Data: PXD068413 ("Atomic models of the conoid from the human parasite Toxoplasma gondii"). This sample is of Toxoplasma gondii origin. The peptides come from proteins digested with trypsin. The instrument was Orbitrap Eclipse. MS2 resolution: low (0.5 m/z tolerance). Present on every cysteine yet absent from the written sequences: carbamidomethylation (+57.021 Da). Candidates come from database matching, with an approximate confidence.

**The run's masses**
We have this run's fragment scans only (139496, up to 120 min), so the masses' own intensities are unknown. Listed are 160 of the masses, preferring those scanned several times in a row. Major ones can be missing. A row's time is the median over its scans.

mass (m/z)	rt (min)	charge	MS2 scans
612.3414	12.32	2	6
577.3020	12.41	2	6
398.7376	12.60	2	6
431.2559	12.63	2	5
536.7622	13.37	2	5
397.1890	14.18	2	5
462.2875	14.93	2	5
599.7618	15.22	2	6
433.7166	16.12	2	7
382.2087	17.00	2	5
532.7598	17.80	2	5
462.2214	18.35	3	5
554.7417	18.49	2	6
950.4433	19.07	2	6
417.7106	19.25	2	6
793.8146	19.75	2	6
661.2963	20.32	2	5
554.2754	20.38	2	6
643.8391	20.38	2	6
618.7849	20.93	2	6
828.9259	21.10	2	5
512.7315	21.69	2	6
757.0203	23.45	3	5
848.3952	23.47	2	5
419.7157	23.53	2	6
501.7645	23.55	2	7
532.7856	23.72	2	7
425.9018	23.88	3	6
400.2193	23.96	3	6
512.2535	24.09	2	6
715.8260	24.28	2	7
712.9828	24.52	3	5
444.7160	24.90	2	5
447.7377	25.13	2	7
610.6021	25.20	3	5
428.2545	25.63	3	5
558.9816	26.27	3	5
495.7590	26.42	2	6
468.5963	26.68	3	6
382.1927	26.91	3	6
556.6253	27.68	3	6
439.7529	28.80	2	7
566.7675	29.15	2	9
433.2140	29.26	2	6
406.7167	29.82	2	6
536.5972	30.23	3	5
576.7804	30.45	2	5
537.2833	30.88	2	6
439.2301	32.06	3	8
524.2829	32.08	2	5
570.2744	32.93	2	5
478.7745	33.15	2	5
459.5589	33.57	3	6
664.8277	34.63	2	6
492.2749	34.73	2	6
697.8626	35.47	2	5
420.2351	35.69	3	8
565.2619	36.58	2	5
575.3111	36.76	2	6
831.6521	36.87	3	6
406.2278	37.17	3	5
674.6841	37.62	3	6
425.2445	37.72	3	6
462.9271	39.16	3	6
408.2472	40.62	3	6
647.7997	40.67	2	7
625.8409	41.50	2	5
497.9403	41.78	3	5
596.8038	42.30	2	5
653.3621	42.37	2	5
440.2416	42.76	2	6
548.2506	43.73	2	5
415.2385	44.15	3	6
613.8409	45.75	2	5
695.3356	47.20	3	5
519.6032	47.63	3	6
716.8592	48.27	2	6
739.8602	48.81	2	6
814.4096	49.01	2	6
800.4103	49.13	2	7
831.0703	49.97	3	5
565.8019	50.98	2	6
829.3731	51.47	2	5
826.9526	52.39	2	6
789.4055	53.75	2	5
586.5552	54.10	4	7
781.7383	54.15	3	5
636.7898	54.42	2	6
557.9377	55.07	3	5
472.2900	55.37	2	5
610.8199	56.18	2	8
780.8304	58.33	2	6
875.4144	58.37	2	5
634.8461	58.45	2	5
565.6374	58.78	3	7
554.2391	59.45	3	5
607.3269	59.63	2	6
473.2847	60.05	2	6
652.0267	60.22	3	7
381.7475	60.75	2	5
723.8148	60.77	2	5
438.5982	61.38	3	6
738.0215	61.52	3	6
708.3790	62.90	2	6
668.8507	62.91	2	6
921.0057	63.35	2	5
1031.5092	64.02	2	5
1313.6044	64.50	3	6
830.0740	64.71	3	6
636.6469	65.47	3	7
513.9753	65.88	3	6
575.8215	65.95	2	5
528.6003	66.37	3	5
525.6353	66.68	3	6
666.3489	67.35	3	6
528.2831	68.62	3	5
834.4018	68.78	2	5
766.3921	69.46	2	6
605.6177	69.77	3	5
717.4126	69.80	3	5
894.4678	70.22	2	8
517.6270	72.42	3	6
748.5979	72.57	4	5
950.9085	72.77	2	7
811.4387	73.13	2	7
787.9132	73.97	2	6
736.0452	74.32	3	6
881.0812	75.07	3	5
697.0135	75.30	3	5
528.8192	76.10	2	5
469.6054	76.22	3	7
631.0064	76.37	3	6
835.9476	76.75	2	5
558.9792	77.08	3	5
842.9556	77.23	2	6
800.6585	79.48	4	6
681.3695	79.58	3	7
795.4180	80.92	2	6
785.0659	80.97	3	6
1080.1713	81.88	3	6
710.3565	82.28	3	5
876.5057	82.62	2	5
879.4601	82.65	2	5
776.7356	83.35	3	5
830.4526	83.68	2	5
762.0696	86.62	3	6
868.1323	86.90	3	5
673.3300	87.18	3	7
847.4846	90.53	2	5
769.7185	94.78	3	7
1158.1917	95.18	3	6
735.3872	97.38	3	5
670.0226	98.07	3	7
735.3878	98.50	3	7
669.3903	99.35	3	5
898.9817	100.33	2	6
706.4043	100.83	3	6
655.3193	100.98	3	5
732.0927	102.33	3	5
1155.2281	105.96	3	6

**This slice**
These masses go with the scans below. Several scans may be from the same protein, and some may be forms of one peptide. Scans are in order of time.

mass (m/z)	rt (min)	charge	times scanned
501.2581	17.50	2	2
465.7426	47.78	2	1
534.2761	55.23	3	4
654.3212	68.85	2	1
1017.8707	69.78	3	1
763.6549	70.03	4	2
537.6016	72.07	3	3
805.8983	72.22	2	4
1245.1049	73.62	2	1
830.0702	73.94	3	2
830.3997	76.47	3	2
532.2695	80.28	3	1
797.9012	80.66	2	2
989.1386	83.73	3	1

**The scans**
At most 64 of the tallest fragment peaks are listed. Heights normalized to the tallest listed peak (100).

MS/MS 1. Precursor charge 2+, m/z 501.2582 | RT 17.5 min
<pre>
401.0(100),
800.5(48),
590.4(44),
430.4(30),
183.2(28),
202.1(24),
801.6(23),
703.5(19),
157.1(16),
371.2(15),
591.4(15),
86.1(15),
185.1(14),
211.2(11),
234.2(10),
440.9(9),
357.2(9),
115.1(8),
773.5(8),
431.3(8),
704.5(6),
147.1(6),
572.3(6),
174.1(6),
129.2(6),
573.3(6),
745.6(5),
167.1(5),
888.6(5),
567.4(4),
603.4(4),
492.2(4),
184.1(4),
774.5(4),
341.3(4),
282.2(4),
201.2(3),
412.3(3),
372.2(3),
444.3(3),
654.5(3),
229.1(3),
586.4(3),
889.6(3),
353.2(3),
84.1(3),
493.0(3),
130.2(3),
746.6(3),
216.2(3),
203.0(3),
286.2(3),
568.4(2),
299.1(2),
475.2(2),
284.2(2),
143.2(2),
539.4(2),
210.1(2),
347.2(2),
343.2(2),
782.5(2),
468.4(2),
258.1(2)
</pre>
Proposed sequence: SNPICPVSK (confident)
From: Microtubule associated protein SPM1 (TGRH88_067480, A0A7J6K285)
What each peak is: [(401.0, "y7++"), (800.5, "y7+"), (590.4, "y5+"), (430.4, "y4+"), (202.1, "b2+"), (801.6, "y7+ isotope"), (703.5, "y6+"), (591.4, "y5+ isotope"), (86.1, "imm L/I"), (185.1, "b2-NH3+"), (234.2, "y2+"), (431.3, "y4+ isotope"), (704.5, "y6+ isotope"), (147.1, "y1+"), (174.1, "a2+"), (129.2, "y1-H2O+"), (282.2, "b3-NH3+"), (299.1, "b3+"), (782.5, "y7-H2O+")]

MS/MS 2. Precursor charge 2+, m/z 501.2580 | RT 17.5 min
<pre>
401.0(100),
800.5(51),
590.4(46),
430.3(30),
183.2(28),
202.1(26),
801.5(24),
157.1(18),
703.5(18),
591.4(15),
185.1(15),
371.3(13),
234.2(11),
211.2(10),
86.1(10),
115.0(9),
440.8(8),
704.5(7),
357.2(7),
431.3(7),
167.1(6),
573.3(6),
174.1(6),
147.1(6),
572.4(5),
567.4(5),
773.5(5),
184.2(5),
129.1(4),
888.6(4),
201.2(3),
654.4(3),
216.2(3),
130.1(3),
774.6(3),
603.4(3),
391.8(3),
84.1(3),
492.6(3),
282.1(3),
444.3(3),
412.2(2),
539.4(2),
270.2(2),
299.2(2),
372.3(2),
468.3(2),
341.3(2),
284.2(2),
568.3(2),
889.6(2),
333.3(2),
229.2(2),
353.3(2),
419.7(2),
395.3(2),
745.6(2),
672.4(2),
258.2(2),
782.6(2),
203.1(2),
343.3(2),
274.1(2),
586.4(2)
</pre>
The same precursor as scan 1 and at about the same time. Recurring here: that scan's b3+, y1+, y2+, y4+, y5+, y6+, y7+ and y7++.
Proposed sequence: SNPICPVSK (confident)
From: Microtubule associated protein SPM1 (TGRH88_067480, A0A7J6K285)
What each peak is: [(401.0, "y7++"), (800.5, "y7+"), (590.4, "y5+"), (430.3, "y4+"), (202.1, "b2+"), (801.5, "y7+ isotope"), (703.5, "y6+"), (591.4, "y5+ isotope"), (185.1, "b2-NH3+"), (234.2, "y2+"), (86.1, "imm L/I"), (704.5, "y6+ isotope"), (431.3, "y4+ isotope"), (573.3, "y5-NH3+"), (174.1, "a2+"), (147.1, "y1+"), (129.1, "y1-H2O+"), (216.2, "y2-H2O+"), (282.1, "b3-NH3+"), (299.2, "b3+"), (333.3, "y3+")]

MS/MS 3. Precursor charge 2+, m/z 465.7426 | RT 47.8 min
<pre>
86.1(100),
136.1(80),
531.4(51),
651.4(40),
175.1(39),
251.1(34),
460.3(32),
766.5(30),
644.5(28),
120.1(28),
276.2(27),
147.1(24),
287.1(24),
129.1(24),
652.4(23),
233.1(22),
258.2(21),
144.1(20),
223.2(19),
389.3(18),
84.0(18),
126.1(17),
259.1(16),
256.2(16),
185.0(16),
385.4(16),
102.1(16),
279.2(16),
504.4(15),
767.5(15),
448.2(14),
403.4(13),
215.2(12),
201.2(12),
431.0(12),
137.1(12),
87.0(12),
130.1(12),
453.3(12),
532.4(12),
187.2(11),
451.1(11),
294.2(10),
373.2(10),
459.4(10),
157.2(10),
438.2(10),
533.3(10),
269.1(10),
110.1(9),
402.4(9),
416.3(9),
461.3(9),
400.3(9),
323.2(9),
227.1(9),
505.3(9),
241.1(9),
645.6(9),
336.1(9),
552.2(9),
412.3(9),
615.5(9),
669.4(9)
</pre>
Proposed sequence: GGGDLAERR (unlikely)
From: Zinc finger, C3HC4 type (RING finger) domain-containing protein (TGME49_244610, S8GFG3), if the peptide is right
What each peak is: [(86.1, "imm L/I"), (531.4, "y4+"), (175.1, "y1+"), (460.3, "y3+"), (644.5, "y5+"), (287.1, "b4+"), (144.1, "a3+"), (532.4, "y4+ isotope"), (157.2, "y1-H2O+"), (269.1, "b4-H2O+"), (461.3, "y3+ isotope"), (400.3, "b5+"), (645.6, "y5+ isotope")]

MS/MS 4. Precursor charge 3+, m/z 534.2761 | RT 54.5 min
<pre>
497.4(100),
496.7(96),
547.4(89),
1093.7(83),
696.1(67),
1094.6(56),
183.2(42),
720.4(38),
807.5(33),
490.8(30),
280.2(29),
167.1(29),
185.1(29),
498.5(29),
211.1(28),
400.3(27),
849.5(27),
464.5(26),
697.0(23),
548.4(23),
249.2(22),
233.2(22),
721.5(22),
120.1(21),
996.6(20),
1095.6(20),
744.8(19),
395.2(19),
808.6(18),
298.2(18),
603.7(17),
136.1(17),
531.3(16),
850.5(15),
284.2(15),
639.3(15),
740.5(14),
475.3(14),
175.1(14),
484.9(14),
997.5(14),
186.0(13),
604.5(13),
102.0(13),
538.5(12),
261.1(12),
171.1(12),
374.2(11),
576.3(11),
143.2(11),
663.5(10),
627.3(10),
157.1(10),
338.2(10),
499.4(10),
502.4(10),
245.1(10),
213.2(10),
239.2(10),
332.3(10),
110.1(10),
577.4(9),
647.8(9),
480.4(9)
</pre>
Proposed sequence: LPPSLPFEGSTHYR (confident)
From: Microtubule associated protein SPM1 (TGRH88_067480, A0A7J6K285)
What each peak is: [(496.7, "y13+++"), (547.4, "y9++"), (1093.7, "y9+"), (696.1, "y12++"), (1094.6, "y9+ isotope"), (183.2, "a2+"), (720.4, "y6+"), (849.5, "y7+"), (721.5, "y6+ isotope"), (120.1, "imm F"), (996.6, "y8+"), (744.8, "y13++"), (395.2, "b4+"), (136.1, "imm Y"), (850.5, "y7+ isotope"), (284.2, "y7+++"), (475.3, "y3+"), (175.1, "y1+"), (997.5, "y8+ isotope"), (576.3, "y4+"), (663.5, "y5+"), (338.2, "y2+"), (110.1, "imm H"), (480.4, "a5+")]

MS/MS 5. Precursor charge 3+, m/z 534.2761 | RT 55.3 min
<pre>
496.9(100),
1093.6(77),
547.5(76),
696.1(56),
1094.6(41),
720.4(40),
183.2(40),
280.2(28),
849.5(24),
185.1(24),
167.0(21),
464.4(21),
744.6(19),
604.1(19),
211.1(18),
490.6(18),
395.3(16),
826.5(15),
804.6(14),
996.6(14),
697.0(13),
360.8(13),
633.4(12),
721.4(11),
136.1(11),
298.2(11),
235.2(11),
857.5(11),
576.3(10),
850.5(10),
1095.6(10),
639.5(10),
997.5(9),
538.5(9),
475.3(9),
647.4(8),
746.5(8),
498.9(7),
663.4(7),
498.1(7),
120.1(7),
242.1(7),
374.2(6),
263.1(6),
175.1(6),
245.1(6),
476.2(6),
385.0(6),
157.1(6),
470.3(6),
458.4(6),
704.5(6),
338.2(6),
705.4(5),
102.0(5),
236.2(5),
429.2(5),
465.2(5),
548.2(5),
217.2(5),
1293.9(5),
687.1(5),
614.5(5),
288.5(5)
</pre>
Same precursor as scan 4. Recurring here: scan 4's y6+, y7+, y8+, y9+, y9++, y12++, y13++ and y13+++.
Proposed sequence: LPPSLPFEGSTHYR (confident)
From: Microtubule associated protein SPM1 (TGRH88_067480, A0A7J6K285)
What each peak is: [(496.9, "y13+++"), (1093.6, "y9+"), (547.5, "y9++"), (696.1, "y12++"), (1094.6, "y9+ isotope"), (720.4, "y6+"), (183.2, "a2+"), (849.5, "y7+"), (464.4, "y12+++"), (744.6, "y13++"), (604.1, "y10++"), (211.1, "b2+"), (395.3, "b4+"), (996.6, "y8+"), (360.8, "y6++"), (721.4, "y6+ isotope"), (136.1, "imm Y"), (576.3, "y4+"), (850.5, "y7+ isotope"), (997.5, "y8+ isotope"), (538.5, "y9-H2O++"), (475.3, "y3+"), (647.4, "y11++"), (498.9, "y8++"), (663.4, "y5+"), (120.1, "imm F"), (175.1, "y1+"), (157.1, "y1-H2O+"), (338.2, "y2+")]

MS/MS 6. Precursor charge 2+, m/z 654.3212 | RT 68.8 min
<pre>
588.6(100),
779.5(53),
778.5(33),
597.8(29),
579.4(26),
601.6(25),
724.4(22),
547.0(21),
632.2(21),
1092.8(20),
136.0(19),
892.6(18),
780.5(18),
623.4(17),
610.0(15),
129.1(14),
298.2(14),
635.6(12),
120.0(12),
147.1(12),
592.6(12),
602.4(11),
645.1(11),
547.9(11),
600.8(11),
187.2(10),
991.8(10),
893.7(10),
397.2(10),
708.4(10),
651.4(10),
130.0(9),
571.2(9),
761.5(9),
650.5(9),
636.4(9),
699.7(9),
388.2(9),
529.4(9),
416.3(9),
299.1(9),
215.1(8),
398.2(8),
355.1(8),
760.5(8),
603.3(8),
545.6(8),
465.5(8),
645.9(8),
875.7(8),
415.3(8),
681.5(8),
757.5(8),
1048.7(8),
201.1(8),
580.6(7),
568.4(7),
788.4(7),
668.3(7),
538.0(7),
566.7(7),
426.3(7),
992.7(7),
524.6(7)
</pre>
Proposed sequence: no peptide assigned

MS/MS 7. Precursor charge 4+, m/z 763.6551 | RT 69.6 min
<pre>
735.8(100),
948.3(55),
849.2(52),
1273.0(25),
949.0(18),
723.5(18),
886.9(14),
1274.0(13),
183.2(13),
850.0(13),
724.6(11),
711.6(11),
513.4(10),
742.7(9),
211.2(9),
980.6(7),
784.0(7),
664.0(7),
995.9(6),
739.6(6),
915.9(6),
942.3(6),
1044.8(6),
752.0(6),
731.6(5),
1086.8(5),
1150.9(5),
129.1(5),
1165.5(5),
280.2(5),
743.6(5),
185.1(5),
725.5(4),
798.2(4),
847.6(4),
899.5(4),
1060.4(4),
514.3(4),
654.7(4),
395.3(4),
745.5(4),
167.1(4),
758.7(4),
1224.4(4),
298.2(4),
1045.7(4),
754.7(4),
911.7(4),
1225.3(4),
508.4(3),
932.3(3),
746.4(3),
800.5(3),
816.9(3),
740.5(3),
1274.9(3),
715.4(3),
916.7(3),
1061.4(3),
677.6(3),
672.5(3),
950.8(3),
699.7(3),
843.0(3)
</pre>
Against scan 5, this peptide measures about 1450.78 Da heavier. Shared peaks include scan 5's b2+ and b4+. Moved by the same mass, divided by the ion's charge: that scan's y8++ to 1224.4 (y21++ here), y9++ to 1273.0 (y22++ here), y12+++ to 948.3 (y25+++ here).
Proposed sequence: LPPSLPFEGSTHYRDEFQVKPLPPATK (confident)
From: Microtubule associated protein SPM1 (TGRH88_067480, A0A7J6K285)
What each peak is: [(735.8, "y13++"), (948.3, "y25+++"), (849.2, "y22+++ or b15++"), (1273.0, "y22++"), (723.5, "y7+"), (886.9, "y23+++ or y15-NH3++"), (183.2, "a2+"), (513.4, "y5+"), (211.2, "b2+"), (1150.9, "y20++"), (280.2, "a3+"), (514.3, "y5+ isotope"), (395.3, "b4+"), (1224.4, "y21++"), (508.4, "b5+"), (950.8, "y9+")]

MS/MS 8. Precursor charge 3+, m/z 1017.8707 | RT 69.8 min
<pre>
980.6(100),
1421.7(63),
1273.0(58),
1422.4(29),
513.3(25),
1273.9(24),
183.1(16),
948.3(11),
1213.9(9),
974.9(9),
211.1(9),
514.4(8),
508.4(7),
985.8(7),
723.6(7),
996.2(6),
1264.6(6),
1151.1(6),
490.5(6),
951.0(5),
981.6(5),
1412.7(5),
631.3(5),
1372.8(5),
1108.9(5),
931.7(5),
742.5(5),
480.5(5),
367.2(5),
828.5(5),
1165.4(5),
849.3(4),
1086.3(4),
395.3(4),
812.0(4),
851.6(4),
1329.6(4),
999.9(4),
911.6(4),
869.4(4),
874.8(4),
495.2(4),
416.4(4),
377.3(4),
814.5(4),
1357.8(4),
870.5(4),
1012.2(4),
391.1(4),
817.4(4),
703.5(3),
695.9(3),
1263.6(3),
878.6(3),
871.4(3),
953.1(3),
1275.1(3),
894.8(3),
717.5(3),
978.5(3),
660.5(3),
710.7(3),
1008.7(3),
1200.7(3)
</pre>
The same neutral mass as scan 7, in a different charge state and at about the same time. Shared peaks include that scan's b2+, b4+, b5+, y5+, y7+, y22++ and y25+++.
Proposed sequence: LPPSLPFEGSTHYRDEFQVKPLPPATK (confident)
From: Microtubule associated protein SPM1 (TGRH88_067480, A0A7J6K285)
What each peak is: [(980.6, "y26+++"), (1421.7, "y25++"), (1273.0, "y22++"), (513.3, "y5+"), (183.1, "a2+"), (948.3, "y25+++"), (1213.9, "b21++"), (211.1, "b2+"), (514.4, "y5+ isotope"), (508.4, "b5+"), (723.6, "y7+"), (1372.8, "y24++"), (367.2, "a4+"), (1086.3, "y19++"), (395.3, "b4+"), (851.6, "y8+"), (495.2, "y5-H2O+"), (416.4, "y4+"), (377.3, "b4-H2O+")]

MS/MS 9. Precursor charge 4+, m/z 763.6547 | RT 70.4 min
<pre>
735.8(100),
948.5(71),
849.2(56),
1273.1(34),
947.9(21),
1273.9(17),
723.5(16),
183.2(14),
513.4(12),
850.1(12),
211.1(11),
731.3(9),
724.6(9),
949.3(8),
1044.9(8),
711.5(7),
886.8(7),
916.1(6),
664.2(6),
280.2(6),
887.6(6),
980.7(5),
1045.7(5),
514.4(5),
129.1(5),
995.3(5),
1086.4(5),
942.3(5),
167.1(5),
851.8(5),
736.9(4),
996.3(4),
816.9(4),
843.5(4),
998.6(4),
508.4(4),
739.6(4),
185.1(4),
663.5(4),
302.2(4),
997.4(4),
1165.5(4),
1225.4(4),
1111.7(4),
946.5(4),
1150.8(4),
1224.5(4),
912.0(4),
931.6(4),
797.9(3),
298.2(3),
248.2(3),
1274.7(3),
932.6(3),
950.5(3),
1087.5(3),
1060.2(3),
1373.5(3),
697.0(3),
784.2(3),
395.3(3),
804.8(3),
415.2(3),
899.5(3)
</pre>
Same neutral mass as scan 8, in a different charge state. Recurring here: scan 8's b2+, b4+, b5+, y5+, y7+, y22++ and y25+++.
Proposed sequence: LPPSLPFEGSTHYRDEFQVKPLPPATK (confident)
From: Microtubule associated protein SPM1 (TGRH88_067480, A0A7J6K285)
What each peak is: [(735.8, "y13++"), (849.2, "y22+++ or b15++"), (1273.1, "y22++"), (947.9, "y25+++"), (723.5, "y7+"), (183.2, "a2+"), (513.4, "y5+"), (211.1, "b2+"), (724.6, "y7+ isotope"), (280.2, "a3+"), (514.4, "y5+ isotope"), (129.1, "y1-H2O+"), (508.4, "b5+"), (302.2, "y3-NH3+"), (1150.8, "y20++"), (248.2, "y2+"), (395.3, "b4+")]

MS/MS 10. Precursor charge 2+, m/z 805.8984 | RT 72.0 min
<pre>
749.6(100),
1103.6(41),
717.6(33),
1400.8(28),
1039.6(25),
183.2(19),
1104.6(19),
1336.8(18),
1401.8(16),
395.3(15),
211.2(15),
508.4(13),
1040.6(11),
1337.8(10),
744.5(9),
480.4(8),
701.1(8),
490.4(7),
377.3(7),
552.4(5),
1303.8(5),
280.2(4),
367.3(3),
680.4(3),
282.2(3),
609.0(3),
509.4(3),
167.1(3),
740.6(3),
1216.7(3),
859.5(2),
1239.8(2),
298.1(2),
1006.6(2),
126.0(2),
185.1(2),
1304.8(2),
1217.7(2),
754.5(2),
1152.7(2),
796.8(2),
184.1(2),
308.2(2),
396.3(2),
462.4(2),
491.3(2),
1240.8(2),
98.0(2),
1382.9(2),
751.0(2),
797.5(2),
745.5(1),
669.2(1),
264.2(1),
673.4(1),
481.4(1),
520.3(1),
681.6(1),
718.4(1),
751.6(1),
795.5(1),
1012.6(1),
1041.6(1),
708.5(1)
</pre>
Proposed sequence: LPPSLPFDATSM[+15.9949]YR (confident)
From: Microtubule associated protein SPM1 (TGRH88_067480, A0A7J6K285)
What each peak is: [(749.6, "y13++"), (1103.6, "y9+"), (1400.8, "y12+"), (1039.6, "b10+"), (183.2, "a2+"), (1104.6, "y9+ isotope"), (1401.8, "y12+ isotope"), (395.3, "b4+"), (211.2, "b2+"), (508.4, "b5+"), (1040.6, "b10+ isotope"), (744.5, "y6+"), (480.4, "a5+"), (701.1, "y12++"), (490.4, "b5-H2O+"), (377.3, "b4-H2O+"), (552.4, "y9++"), (1303.8, "y11+"), (280.2, "a3+"), (367.3, "a4+"), (609.0, "y10++"), (509.4, "b5+ isotope"), (740.6, "y13-H2O++"), (1216.7, "y10+"), (859.5, "y7+"), (1006.6, "y8+"), (1304.8, "y11+ isotope"), (1217.7, "y10+ isotope"), (396.3, "b4+ isotope"), (491.3, "b5-H2O+ isotope"), (745.5, "y6+ isotope"), (673.4, "y5+")]

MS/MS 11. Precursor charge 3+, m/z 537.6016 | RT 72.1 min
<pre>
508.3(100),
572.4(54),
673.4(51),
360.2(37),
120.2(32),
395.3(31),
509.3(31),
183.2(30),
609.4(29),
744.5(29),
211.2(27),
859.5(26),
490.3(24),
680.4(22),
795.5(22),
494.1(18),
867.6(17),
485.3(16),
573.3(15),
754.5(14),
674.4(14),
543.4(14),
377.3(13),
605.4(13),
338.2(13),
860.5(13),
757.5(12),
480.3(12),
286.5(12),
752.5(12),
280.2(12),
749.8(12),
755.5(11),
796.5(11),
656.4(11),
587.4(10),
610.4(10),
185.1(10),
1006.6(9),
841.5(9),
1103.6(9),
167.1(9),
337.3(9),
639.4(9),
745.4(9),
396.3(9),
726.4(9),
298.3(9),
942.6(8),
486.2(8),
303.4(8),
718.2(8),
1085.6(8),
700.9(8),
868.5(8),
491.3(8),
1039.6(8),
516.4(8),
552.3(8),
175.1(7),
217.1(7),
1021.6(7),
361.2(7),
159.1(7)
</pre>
Same neutral mass as scan 10, in a different charge state and at about the same time. Recurring here: that scan's b10+, y5+, y6+, y7+, y8+, y9+, y9++ and y12++.
Proposed sequence: LPPSLPFDATSM[+15.9949]YR (confident)
From: Microtubule associated protein SPM1 (TGRH88_067480, A0A7J6K285)
What each peak is: [(508.3, "b5+"), (572.4, "y4+"), (673.4, "y5+"), (120.2, "imm F"), (395.3, "b4+"), (509.3, "b5+ isotope"), (183.2, "a2+"), (744.5, "y6+"), (211.2, "b2+"), (859.5, "y7+"), (490.3, "b5-H2O+"), (867.6, "b8+"), (485.3, "y3+"), (573.3, "y4+ isotope"), (674.4, "y5+ isotope"), (543.4, "y9-H2O++"), (605.4, "b6+"), (338.2, "y2+"), (860.5, "y7+ isotope"), (752.5, "b7+"), (280.2, "a3+"), (656.4, "y5-NH3+"), (587.4, "b6-H2O+"), (1006.6, "y8+"), (841.5, "y7-H2O+"), (1103.6, "y9+"), (337.3, "y5++"), (745.4, "y6+ isotope"), (396.3, "b4+ isotope"), (726.4, "y6-H2O+"), (1085.6, "y9-H2O+"), (700.9, "y12++"), (868.5, "b8+ isotope"), (491.3, "b5-H2O+ isotope"), (1039.6, "b10+"), (552.3, "y9++"), (175.1, "y1+"), (1021.6, "b10-H2O+")]

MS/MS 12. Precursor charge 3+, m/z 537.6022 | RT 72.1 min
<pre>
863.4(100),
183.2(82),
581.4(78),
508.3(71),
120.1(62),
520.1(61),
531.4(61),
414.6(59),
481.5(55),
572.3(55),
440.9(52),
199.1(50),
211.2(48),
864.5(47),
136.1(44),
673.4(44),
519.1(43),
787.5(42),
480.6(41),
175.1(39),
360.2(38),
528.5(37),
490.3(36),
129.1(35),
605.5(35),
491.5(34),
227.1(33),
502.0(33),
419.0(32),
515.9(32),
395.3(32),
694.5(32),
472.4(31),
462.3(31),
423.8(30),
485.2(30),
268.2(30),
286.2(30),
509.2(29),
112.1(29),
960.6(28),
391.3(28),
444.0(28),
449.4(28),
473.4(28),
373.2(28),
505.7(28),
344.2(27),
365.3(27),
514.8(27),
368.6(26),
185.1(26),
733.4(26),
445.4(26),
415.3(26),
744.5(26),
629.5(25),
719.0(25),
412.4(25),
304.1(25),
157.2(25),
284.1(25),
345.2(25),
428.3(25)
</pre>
The same precursor as scan 11 and at about the same time. Recurring here: scan 11's b2+, b4+, b6+, y1+, y3+, y4+, y5+ and y6+.
Proposed sequence: LPPSLPFDATSM[+15.9949]YR (confident)
From: Microtubule associated protein SPM1 (TGRH88_067480, A0A7J6K285)
What each peak is: [(183.2, "a2+"), (120.1, "imm F"), (572.3, "y4+"), (211.2, "b2+"), (136.1, "imm Y"), (673.4, "y5+"), (175.1, "y1+"), (490.3, "b5-H2O+"), (605.5, "b6+"), (395.3, "b4+"), (485.2, "y3+"), (744.5, "y6+"), (719.0, "b13++"), (157.2, "y1-H2O+")]

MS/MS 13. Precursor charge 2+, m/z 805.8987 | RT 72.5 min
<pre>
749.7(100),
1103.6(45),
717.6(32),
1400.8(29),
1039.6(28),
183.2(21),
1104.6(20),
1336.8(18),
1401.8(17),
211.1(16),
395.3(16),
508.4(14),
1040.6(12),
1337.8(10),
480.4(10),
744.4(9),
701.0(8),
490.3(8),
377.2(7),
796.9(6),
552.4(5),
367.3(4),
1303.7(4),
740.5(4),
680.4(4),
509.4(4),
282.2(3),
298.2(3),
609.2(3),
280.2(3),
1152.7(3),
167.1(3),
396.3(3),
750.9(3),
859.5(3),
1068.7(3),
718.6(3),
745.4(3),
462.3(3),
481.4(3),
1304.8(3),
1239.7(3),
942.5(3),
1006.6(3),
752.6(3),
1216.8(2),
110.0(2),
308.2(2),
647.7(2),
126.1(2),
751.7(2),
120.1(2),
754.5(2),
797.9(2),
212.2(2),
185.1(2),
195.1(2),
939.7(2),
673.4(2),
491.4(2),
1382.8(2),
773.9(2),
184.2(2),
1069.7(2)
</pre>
The same neutral mass as scan 11, in a different charge state and at about the same time. Shared peaks include scan 11's b10+, y5+, y6+, y7+, y8+, y9+, y9++ and y12++.
Proposed sequence: LPPSLPFDATSM[+15.9949]YR (confident)
From: Microtubule associated protein SPM1 (TGRH88_067480, A0A7J6K285)
What each peak is: [(749.7, "y13++"), (1103.6, "y9+"), (1400.8, "y12+"), (1039.6, "b10+"), (183.2, "a2+"), (1104.6, "y9+ isotope"), (1401.8, "y12+ isotope"), (211.1, "b2+"), (395.3, "b4+"), (508.4, "b5+"), (1040.6, "b10+ isotope"), (480.4, "a5+"), (744.4, "y6+"), (701.0, "y12++"), (490.3, "b5-H2O+"), (377.2, "b4-H2O+"), (552.4, "y9++"), (367.3, "a4+"), (1303.7, "y11+"), (740.5, "y13-H2O++"), (509.4, "b5+ isotope"), (280.2, "a3+"), (396.3, "b4+ isotope"), (859.5, "y7+"), (745.4, "y6+ isotope"), (1304.8, "y11+ isotope"), (1006.6, "y8+"), (752.6, "b7+"), (1216.8, "y10+"), (308.2, "b3+"), (120.1, "imm F"), (673.4, "y5+")]

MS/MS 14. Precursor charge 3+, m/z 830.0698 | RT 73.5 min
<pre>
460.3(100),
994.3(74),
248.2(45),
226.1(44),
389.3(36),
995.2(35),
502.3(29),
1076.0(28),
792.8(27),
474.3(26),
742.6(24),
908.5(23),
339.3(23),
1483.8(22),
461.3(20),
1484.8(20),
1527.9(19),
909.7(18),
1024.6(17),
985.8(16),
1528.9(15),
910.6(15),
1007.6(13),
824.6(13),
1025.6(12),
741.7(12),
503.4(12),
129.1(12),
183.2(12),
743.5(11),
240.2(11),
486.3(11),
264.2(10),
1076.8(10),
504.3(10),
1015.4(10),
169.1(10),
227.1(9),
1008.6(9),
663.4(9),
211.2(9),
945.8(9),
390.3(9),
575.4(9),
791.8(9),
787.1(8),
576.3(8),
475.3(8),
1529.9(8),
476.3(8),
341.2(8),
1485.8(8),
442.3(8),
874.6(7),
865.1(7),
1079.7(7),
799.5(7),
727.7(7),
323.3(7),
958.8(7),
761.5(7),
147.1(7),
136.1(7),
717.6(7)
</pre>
Proposed sequence: LPQYPAATYPQNHVFWDPDTK (confident)
From: Microtubule associated protein SPM1 (TGRH88_067480, A0A7J6K285)
What each peak is: [(460.3, "y4+"), (994.3, "y17++"), (248.2, "y2+"), (502.3, "b4+"), (792.8, "y20+++"), (474.3, "a4+"), (742.6, "y12++"), (908.5, "y7+"), (339.3, "b3+"), (1483.8, "y12+"), (461.3, "y4+ isotope"), (1484.8, "y12+ isotope"), (1007.6, "y8+"), (741.7, "b13++"), (503.4, "b4+ isotope"), (129.1, "y1-H2O+"), (183.2, "a2+"), (1015.4, "b17++"), (1008.6, "y8+ isotope"), (663.4, "y17+++"), (211.2, "b2+"), (945.8, "y16++"), (575.4, "y5+"), (442.3, "y4-H2O+"), (874.6, "y14++"), (761.5, "y6+"), (147.1, "y1+"), (136.1, "imm Y"), (717.6, "y18+++")]

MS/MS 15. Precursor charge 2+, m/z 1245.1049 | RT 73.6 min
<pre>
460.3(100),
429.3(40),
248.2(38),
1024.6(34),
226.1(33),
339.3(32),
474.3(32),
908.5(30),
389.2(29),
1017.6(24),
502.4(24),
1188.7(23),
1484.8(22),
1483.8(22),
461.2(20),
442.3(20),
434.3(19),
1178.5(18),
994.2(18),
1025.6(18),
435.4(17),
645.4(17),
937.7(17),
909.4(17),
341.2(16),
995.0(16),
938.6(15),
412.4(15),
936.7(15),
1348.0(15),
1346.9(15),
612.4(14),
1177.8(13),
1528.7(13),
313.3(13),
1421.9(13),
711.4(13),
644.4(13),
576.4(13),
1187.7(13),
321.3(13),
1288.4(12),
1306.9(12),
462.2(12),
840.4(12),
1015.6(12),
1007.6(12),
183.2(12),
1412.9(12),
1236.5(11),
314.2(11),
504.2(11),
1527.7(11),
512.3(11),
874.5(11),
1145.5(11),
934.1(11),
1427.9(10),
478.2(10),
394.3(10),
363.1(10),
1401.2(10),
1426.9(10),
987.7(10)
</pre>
Proposed sequence: LPQYPAATYPQNHVFWDPDTK via the M+1 peak (confident)
From: Microtubule associated protein SPM1 (TGRH88_067480, A0A7J6K285)
What each peak is: [(460.3, "y4+"), (248.2, "y2+"), (339.3, "b3+"), (474.3, "a4+"), (908.5, "y7+"), (502.4, "b4+"), (1484.8, "y12+ isotope"), (1483.8, "y12+"), (461.2, "y4+ isotope"), (442.3, "y4-H2O+"), (994.2, "y17++"), (909.4, "y7+ isotope"), (321.3, "b3-H2O+"), (1007.6, "y8+"), (183.2, "a2+"), (874.5, "y14++"), (363.1, "y3+")]

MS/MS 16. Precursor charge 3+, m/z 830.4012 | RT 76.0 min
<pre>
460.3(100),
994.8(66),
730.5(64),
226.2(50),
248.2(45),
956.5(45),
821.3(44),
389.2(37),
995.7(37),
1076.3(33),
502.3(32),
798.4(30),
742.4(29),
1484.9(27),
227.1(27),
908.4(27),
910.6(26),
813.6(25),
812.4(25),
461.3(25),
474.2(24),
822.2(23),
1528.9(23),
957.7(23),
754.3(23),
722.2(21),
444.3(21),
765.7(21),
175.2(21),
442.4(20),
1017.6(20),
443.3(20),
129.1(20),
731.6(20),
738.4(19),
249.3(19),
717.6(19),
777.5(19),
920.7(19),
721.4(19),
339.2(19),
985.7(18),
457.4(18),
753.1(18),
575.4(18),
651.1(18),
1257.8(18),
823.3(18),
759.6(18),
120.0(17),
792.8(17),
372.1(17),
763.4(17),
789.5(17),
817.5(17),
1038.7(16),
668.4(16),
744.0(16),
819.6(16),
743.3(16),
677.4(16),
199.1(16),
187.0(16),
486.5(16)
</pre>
Against scan 14, the neutral mass is about 0.99 Da heavier. Shared peaks include that scan's b3+, b4+, y2+, y4+, y5+, y7+, y17++ and y20+++.
Proposed sequence: LPQYPAATYPQN[+0.9840]HVFWDPDTK (possible); or LPQYPAATYPQ[+0.9840]NHVFWDPDTK (unlikely)
From: Microtubule associated protein SPM1 (TGRH88_067480, A0A7J6K285), if the peptide is right
What each peak is (first sequence): [(460.3, "y4+"), (994.8, "y17++"), (248.2, "y2+"), (1076.3, "y18++"), (502.3, "b4+"), (908.4, "y7+"), (910.6, "y15++"), (461.3, "y4+ isotope"), (442.4, "y4-H2O+"), (129.1, "y1-H2O+"), (339.2, "b3+"), (985.7, "y17-H2O++"), (575.4, "y5+"), (120.0, "imm F"), (792.8, "y20+++")]

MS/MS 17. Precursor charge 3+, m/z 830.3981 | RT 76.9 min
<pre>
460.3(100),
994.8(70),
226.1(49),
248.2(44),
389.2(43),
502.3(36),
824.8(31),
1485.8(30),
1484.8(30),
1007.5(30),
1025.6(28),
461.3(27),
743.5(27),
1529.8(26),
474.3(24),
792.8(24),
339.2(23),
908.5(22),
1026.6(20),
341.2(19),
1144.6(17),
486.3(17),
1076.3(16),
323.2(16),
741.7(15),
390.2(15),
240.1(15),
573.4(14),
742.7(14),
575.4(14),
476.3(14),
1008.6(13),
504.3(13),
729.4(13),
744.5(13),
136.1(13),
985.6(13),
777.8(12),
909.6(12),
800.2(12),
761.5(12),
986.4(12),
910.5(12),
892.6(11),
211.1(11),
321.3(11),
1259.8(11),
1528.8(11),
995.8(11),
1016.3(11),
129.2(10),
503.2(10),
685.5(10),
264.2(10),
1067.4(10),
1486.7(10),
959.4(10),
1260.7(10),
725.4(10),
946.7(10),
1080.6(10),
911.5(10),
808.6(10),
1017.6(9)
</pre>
Relative to scan 14, this peptide measures about 0.98 Da heavier. Recurring here: scan 14's b4+, y2+, y4+, y5+, y6+, y7+, y8+ and y20+++.
Proposed sequence: LPQYPAATYPQN[+0.9840]HVFWDPDTK (probable); or LPQYPAATYPQ[+0.9840]NHVFWDPDTK (unlikely)
From: Microtubule associated protein SPM1 (TGRH88_067480, A0A7J6K285)
What each peak is (first sequence): [(460.3, "y4+"), (994.8, "y17++"), (248.2, "y2+"), (502.3, "b4+"), (1485.8, "y12+ isotope"), (1484.8, "y12+"), (1007.5, "y8+"), (461.3, "y4+ isotope"), (474.3, "a4+"), (792.8, "y20+++"), (339.2, "b3+"), (908.5, "y7+"), (1144.6, "y9+"), (1076.3, "y18++"), (575.4, "y5+"), (1008.6, "y8+ isotope"), (504.3, "y8++"), (136.1, "imm Y"), (985.6, "y17-H2O++"), (909.6, "y7+ isotope"), (761.5, "y6+"), (211.1, "b2+"), (321.3, "b3-H2O+"), (1259.8, "y10+"), (129.2, "y1-H2O+"), (503.2, "b4+ isotope"), (685.5, "y11-H2O++"), (1260.7, "y10+ isotope")]

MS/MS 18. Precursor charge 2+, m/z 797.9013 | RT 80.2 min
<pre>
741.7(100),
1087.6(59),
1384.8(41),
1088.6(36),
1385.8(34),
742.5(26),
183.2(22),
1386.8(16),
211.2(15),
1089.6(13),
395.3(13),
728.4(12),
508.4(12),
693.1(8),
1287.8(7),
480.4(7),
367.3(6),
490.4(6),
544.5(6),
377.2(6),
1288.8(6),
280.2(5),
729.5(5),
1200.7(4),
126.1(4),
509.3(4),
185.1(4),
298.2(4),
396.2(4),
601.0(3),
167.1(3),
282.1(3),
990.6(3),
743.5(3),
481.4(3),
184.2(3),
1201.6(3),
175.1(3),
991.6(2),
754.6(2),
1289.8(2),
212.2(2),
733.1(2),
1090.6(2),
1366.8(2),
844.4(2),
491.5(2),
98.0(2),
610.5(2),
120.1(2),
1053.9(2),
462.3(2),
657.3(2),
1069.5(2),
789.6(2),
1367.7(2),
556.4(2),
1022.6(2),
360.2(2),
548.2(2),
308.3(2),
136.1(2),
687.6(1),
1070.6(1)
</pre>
Relative to scan 10, this peptide measures about 15.99 Da lighter. Recurring here: scan 10's b2+, b4+ and b5+. Moved by the same mass, divided by the ion's charge: scan 10's y6+ to 728.4, y8+ to 990.6, y9+ to 1087.6, y9++ to 544.5, y10+ to 1200.7.
Proposed sequence: LPPSLPFDATSMYR (confident)
From: Microtubule associated protein SPM1 (TGRH88_067480, A0A7J6K285)
What each peak is: [(741.7, "y13++"), (1087.6, "y9+"), (1384.8, "y12+"), (1088.6, "y9+ isotope"), (1385.8, "y12+ isotope"), (183.2, "a2+"), (211.2, "b2+"), (395.3, "b4+"), (728.4, "y6+"), (508.4, "b5+"), (693.1, "y12++"), (1287.8, "y11+"), (480.4, "a5+"), (367.3, "a4+"), (490.4, "b5-H2O+"), (544.5, "y9++"), (377.2, "b4-H2O+"), (1288.8, "y11+ isotope"), (280.2, "a3+"), (729.5, "y6+ isotope"), (1200.7, "y10+"), (509.3, "b5+ isotope"), (396.2, "b4+ isotope"), (601.0, "y10++"), (990.6, "y8+"), (1201.6, "y10+ isotope"), (175.1, "y1+"), (991.6, "y8+ isotope"), (491.5, "b5-H2O+ isotope"), (556.4, "y4+")]

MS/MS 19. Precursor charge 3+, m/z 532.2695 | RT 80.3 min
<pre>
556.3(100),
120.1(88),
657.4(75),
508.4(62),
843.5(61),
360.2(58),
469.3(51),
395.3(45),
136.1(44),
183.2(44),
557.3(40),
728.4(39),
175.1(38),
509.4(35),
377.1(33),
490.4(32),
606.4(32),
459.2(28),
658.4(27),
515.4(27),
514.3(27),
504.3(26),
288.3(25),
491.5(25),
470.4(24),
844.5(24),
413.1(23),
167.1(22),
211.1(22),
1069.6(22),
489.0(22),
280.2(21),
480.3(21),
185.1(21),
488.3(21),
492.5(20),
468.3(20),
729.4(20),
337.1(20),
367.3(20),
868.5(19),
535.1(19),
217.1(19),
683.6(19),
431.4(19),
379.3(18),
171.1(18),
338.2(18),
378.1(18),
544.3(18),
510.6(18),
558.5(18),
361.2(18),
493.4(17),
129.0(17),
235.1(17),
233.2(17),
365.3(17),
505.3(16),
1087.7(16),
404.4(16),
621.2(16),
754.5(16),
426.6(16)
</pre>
Same neutral mass as scan 18, in a different charge state and at about the same time. Recurring here: that scan's b2+, b4+, b5+, y1+, y4+, y6+, y9+ and y9++.
Proposed sequence: LPPSLPFDATSMYR (confident)
From: Microtubule associated protein SPM1 (TGRH88_067480, A0A7J6K285)
What each peak is: [(556.3, "y4+"), (120.1, "imm F"), (657.4, "y5+"), (508.4, "b5+"), (843.5, "y7+"), (469.3, "y3+"), (395.3, "b4+"), (136.1, "imm Y"), (183.2, "a2+"), (557.3, "y4+ isotope"), (728.4, "y6+"), (175.1, "y1+"), (377.1, "b7++"), (490.4, "b5-H2O+"), (658.4, "y5+ isotope"), (844.5, "y7+ isotope"), (211.1, "b2+"), (280.2, "a3+"), (729.4, "y6+ isotope"), (367.3, "a4+"), (338.2, "y2+"), (544.3, "y9++"), (235.1, "y3++"), (1087.7, "y9+")]

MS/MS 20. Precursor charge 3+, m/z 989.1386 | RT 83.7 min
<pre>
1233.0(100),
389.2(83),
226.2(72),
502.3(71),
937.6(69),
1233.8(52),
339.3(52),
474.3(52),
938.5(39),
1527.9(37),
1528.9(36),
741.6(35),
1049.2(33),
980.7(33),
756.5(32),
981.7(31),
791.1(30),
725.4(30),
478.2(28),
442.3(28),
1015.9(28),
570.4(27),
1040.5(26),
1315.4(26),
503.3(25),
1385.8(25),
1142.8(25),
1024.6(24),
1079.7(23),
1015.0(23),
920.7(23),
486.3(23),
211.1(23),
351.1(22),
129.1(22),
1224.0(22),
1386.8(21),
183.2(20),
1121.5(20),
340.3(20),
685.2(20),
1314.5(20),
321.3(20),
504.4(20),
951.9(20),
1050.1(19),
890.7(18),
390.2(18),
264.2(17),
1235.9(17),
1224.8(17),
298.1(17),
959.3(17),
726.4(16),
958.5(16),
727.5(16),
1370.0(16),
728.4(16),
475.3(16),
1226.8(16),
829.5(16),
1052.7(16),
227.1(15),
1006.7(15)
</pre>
Against scan 14, the neutral mass is about 477.21 Da heavier. Recurring here: scan 14's b2+, b3+, b4+, b13++ and b17++. Moved by the same mass, divided by the ion's charge: scan 14's y2+ to 725.4 (y5+ here), y4+ to 937.6 (y7+ here), y5+ to 1052.7 (y8+ here), y7+ to 1385.8 (y10+ here), y17++ to 1233.0 (y20++ here).
Proposed sequence: LPQYPAATYPQNHVFWDPDTKQWY (probable)
From: Microtubule associated protein SPM1 (TGRH88_067480, A0A7J6K285)
What each peak is: [(1233.0, "y20++"), (502.3, "b4+"), (937.6, "y7+"), (339.3, "b3+"), (474.3, "a4+"), (938.5, "y7+ isotope"), (741.6, "b13++"), (791.1, "b14++"), (725.4, "y5+"), (478.2, "y3-H2O+"), (503.3, "b4+ isotope"), (1385.8, "y10+"), (1015.0, "b17++"), (211.1, "b2+"), (1386.8, "y10+ isotope"), (183.2, "a2+"), (1121.5, "b19++"), (1314.5, "y21++"), (321.3, "b3-H2O+"), (1235.9, "b21++"), (726.4, "y5+ isotope"), (1226.8, "b21-H2O++"), (1052.7, "y8+")]

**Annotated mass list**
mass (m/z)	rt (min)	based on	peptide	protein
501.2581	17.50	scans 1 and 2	SNPICPVSK	Microtubule associated protein SPM1 (A0A7J6K285)
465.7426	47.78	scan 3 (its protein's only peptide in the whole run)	GGGDLAERR (only a guess)	Zinc finger, C3HC4 type (RING finger) domain-containing protein (S8GFG3), if the peptide is right (rests on one peptide)
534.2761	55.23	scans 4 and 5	LPPSLPFEGSTHYR	Microtubule associated protein SPM1 (A0A7J6K285)
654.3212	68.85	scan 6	unlabelled	-
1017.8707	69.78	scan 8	LPPSLPFEGSTHYRDEFQVKPLPPATK	Microtubule associated protein SPM1 (A0A7J6K285)
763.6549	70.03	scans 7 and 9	LPPSLPFEGSTHYRDEFQVKPLPPATK	Microtubule associated protein SPM1 (A0A7J6K285)
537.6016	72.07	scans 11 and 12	LPPSLPFDATSM[+15.9949]YR	Microtubule associated protein SPM1 (A0A7J6K285)
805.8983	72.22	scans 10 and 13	LPPSLPFDATSM[+15.9949]YR	Microtubule associated protein SPM1 (A0A7J6K285)
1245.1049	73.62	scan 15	LPQYPAATYPQNHVFWDPDTK via the M+1 peak	Microtubule associated protein SPM1 (A0A7J6K285)
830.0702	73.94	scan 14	LPQYPAATYPQNHVFWDPDTK	Microtubule associated protein SPM1 (A0A7J6K285)
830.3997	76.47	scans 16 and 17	LPQYPAATYPQN[+0.9840]HVFWDPDTK (site uncertain)	Microtubule associated protein SPM1 (A0A7J6K285)
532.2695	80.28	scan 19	LPPSLPFDATSMYR	Microtubule associated protein SPM1 (A0A7J6K285)
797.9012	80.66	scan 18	LPPSLPFDATSMYR	Microtubule associated protein SPM1 (A0A7J6K285)
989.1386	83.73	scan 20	LPQYPAATYPQNHVFWDPDTKQWY	Microtubule associated protein SPM1 (A0A7J6K285)

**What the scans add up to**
- Scans 1, 2, 4, 5, 7, 8, 9, 10, 11, 12, 13, 14, 15, 17, 18, 19 and 20: 6 peptides of Microtubule associated protein SPM1 (TGRH88_067480, A0A7J6K285). These scans cover residues 267-293, 299-312 and 319-351 of its 351 residues. Scan 16 may belong here too.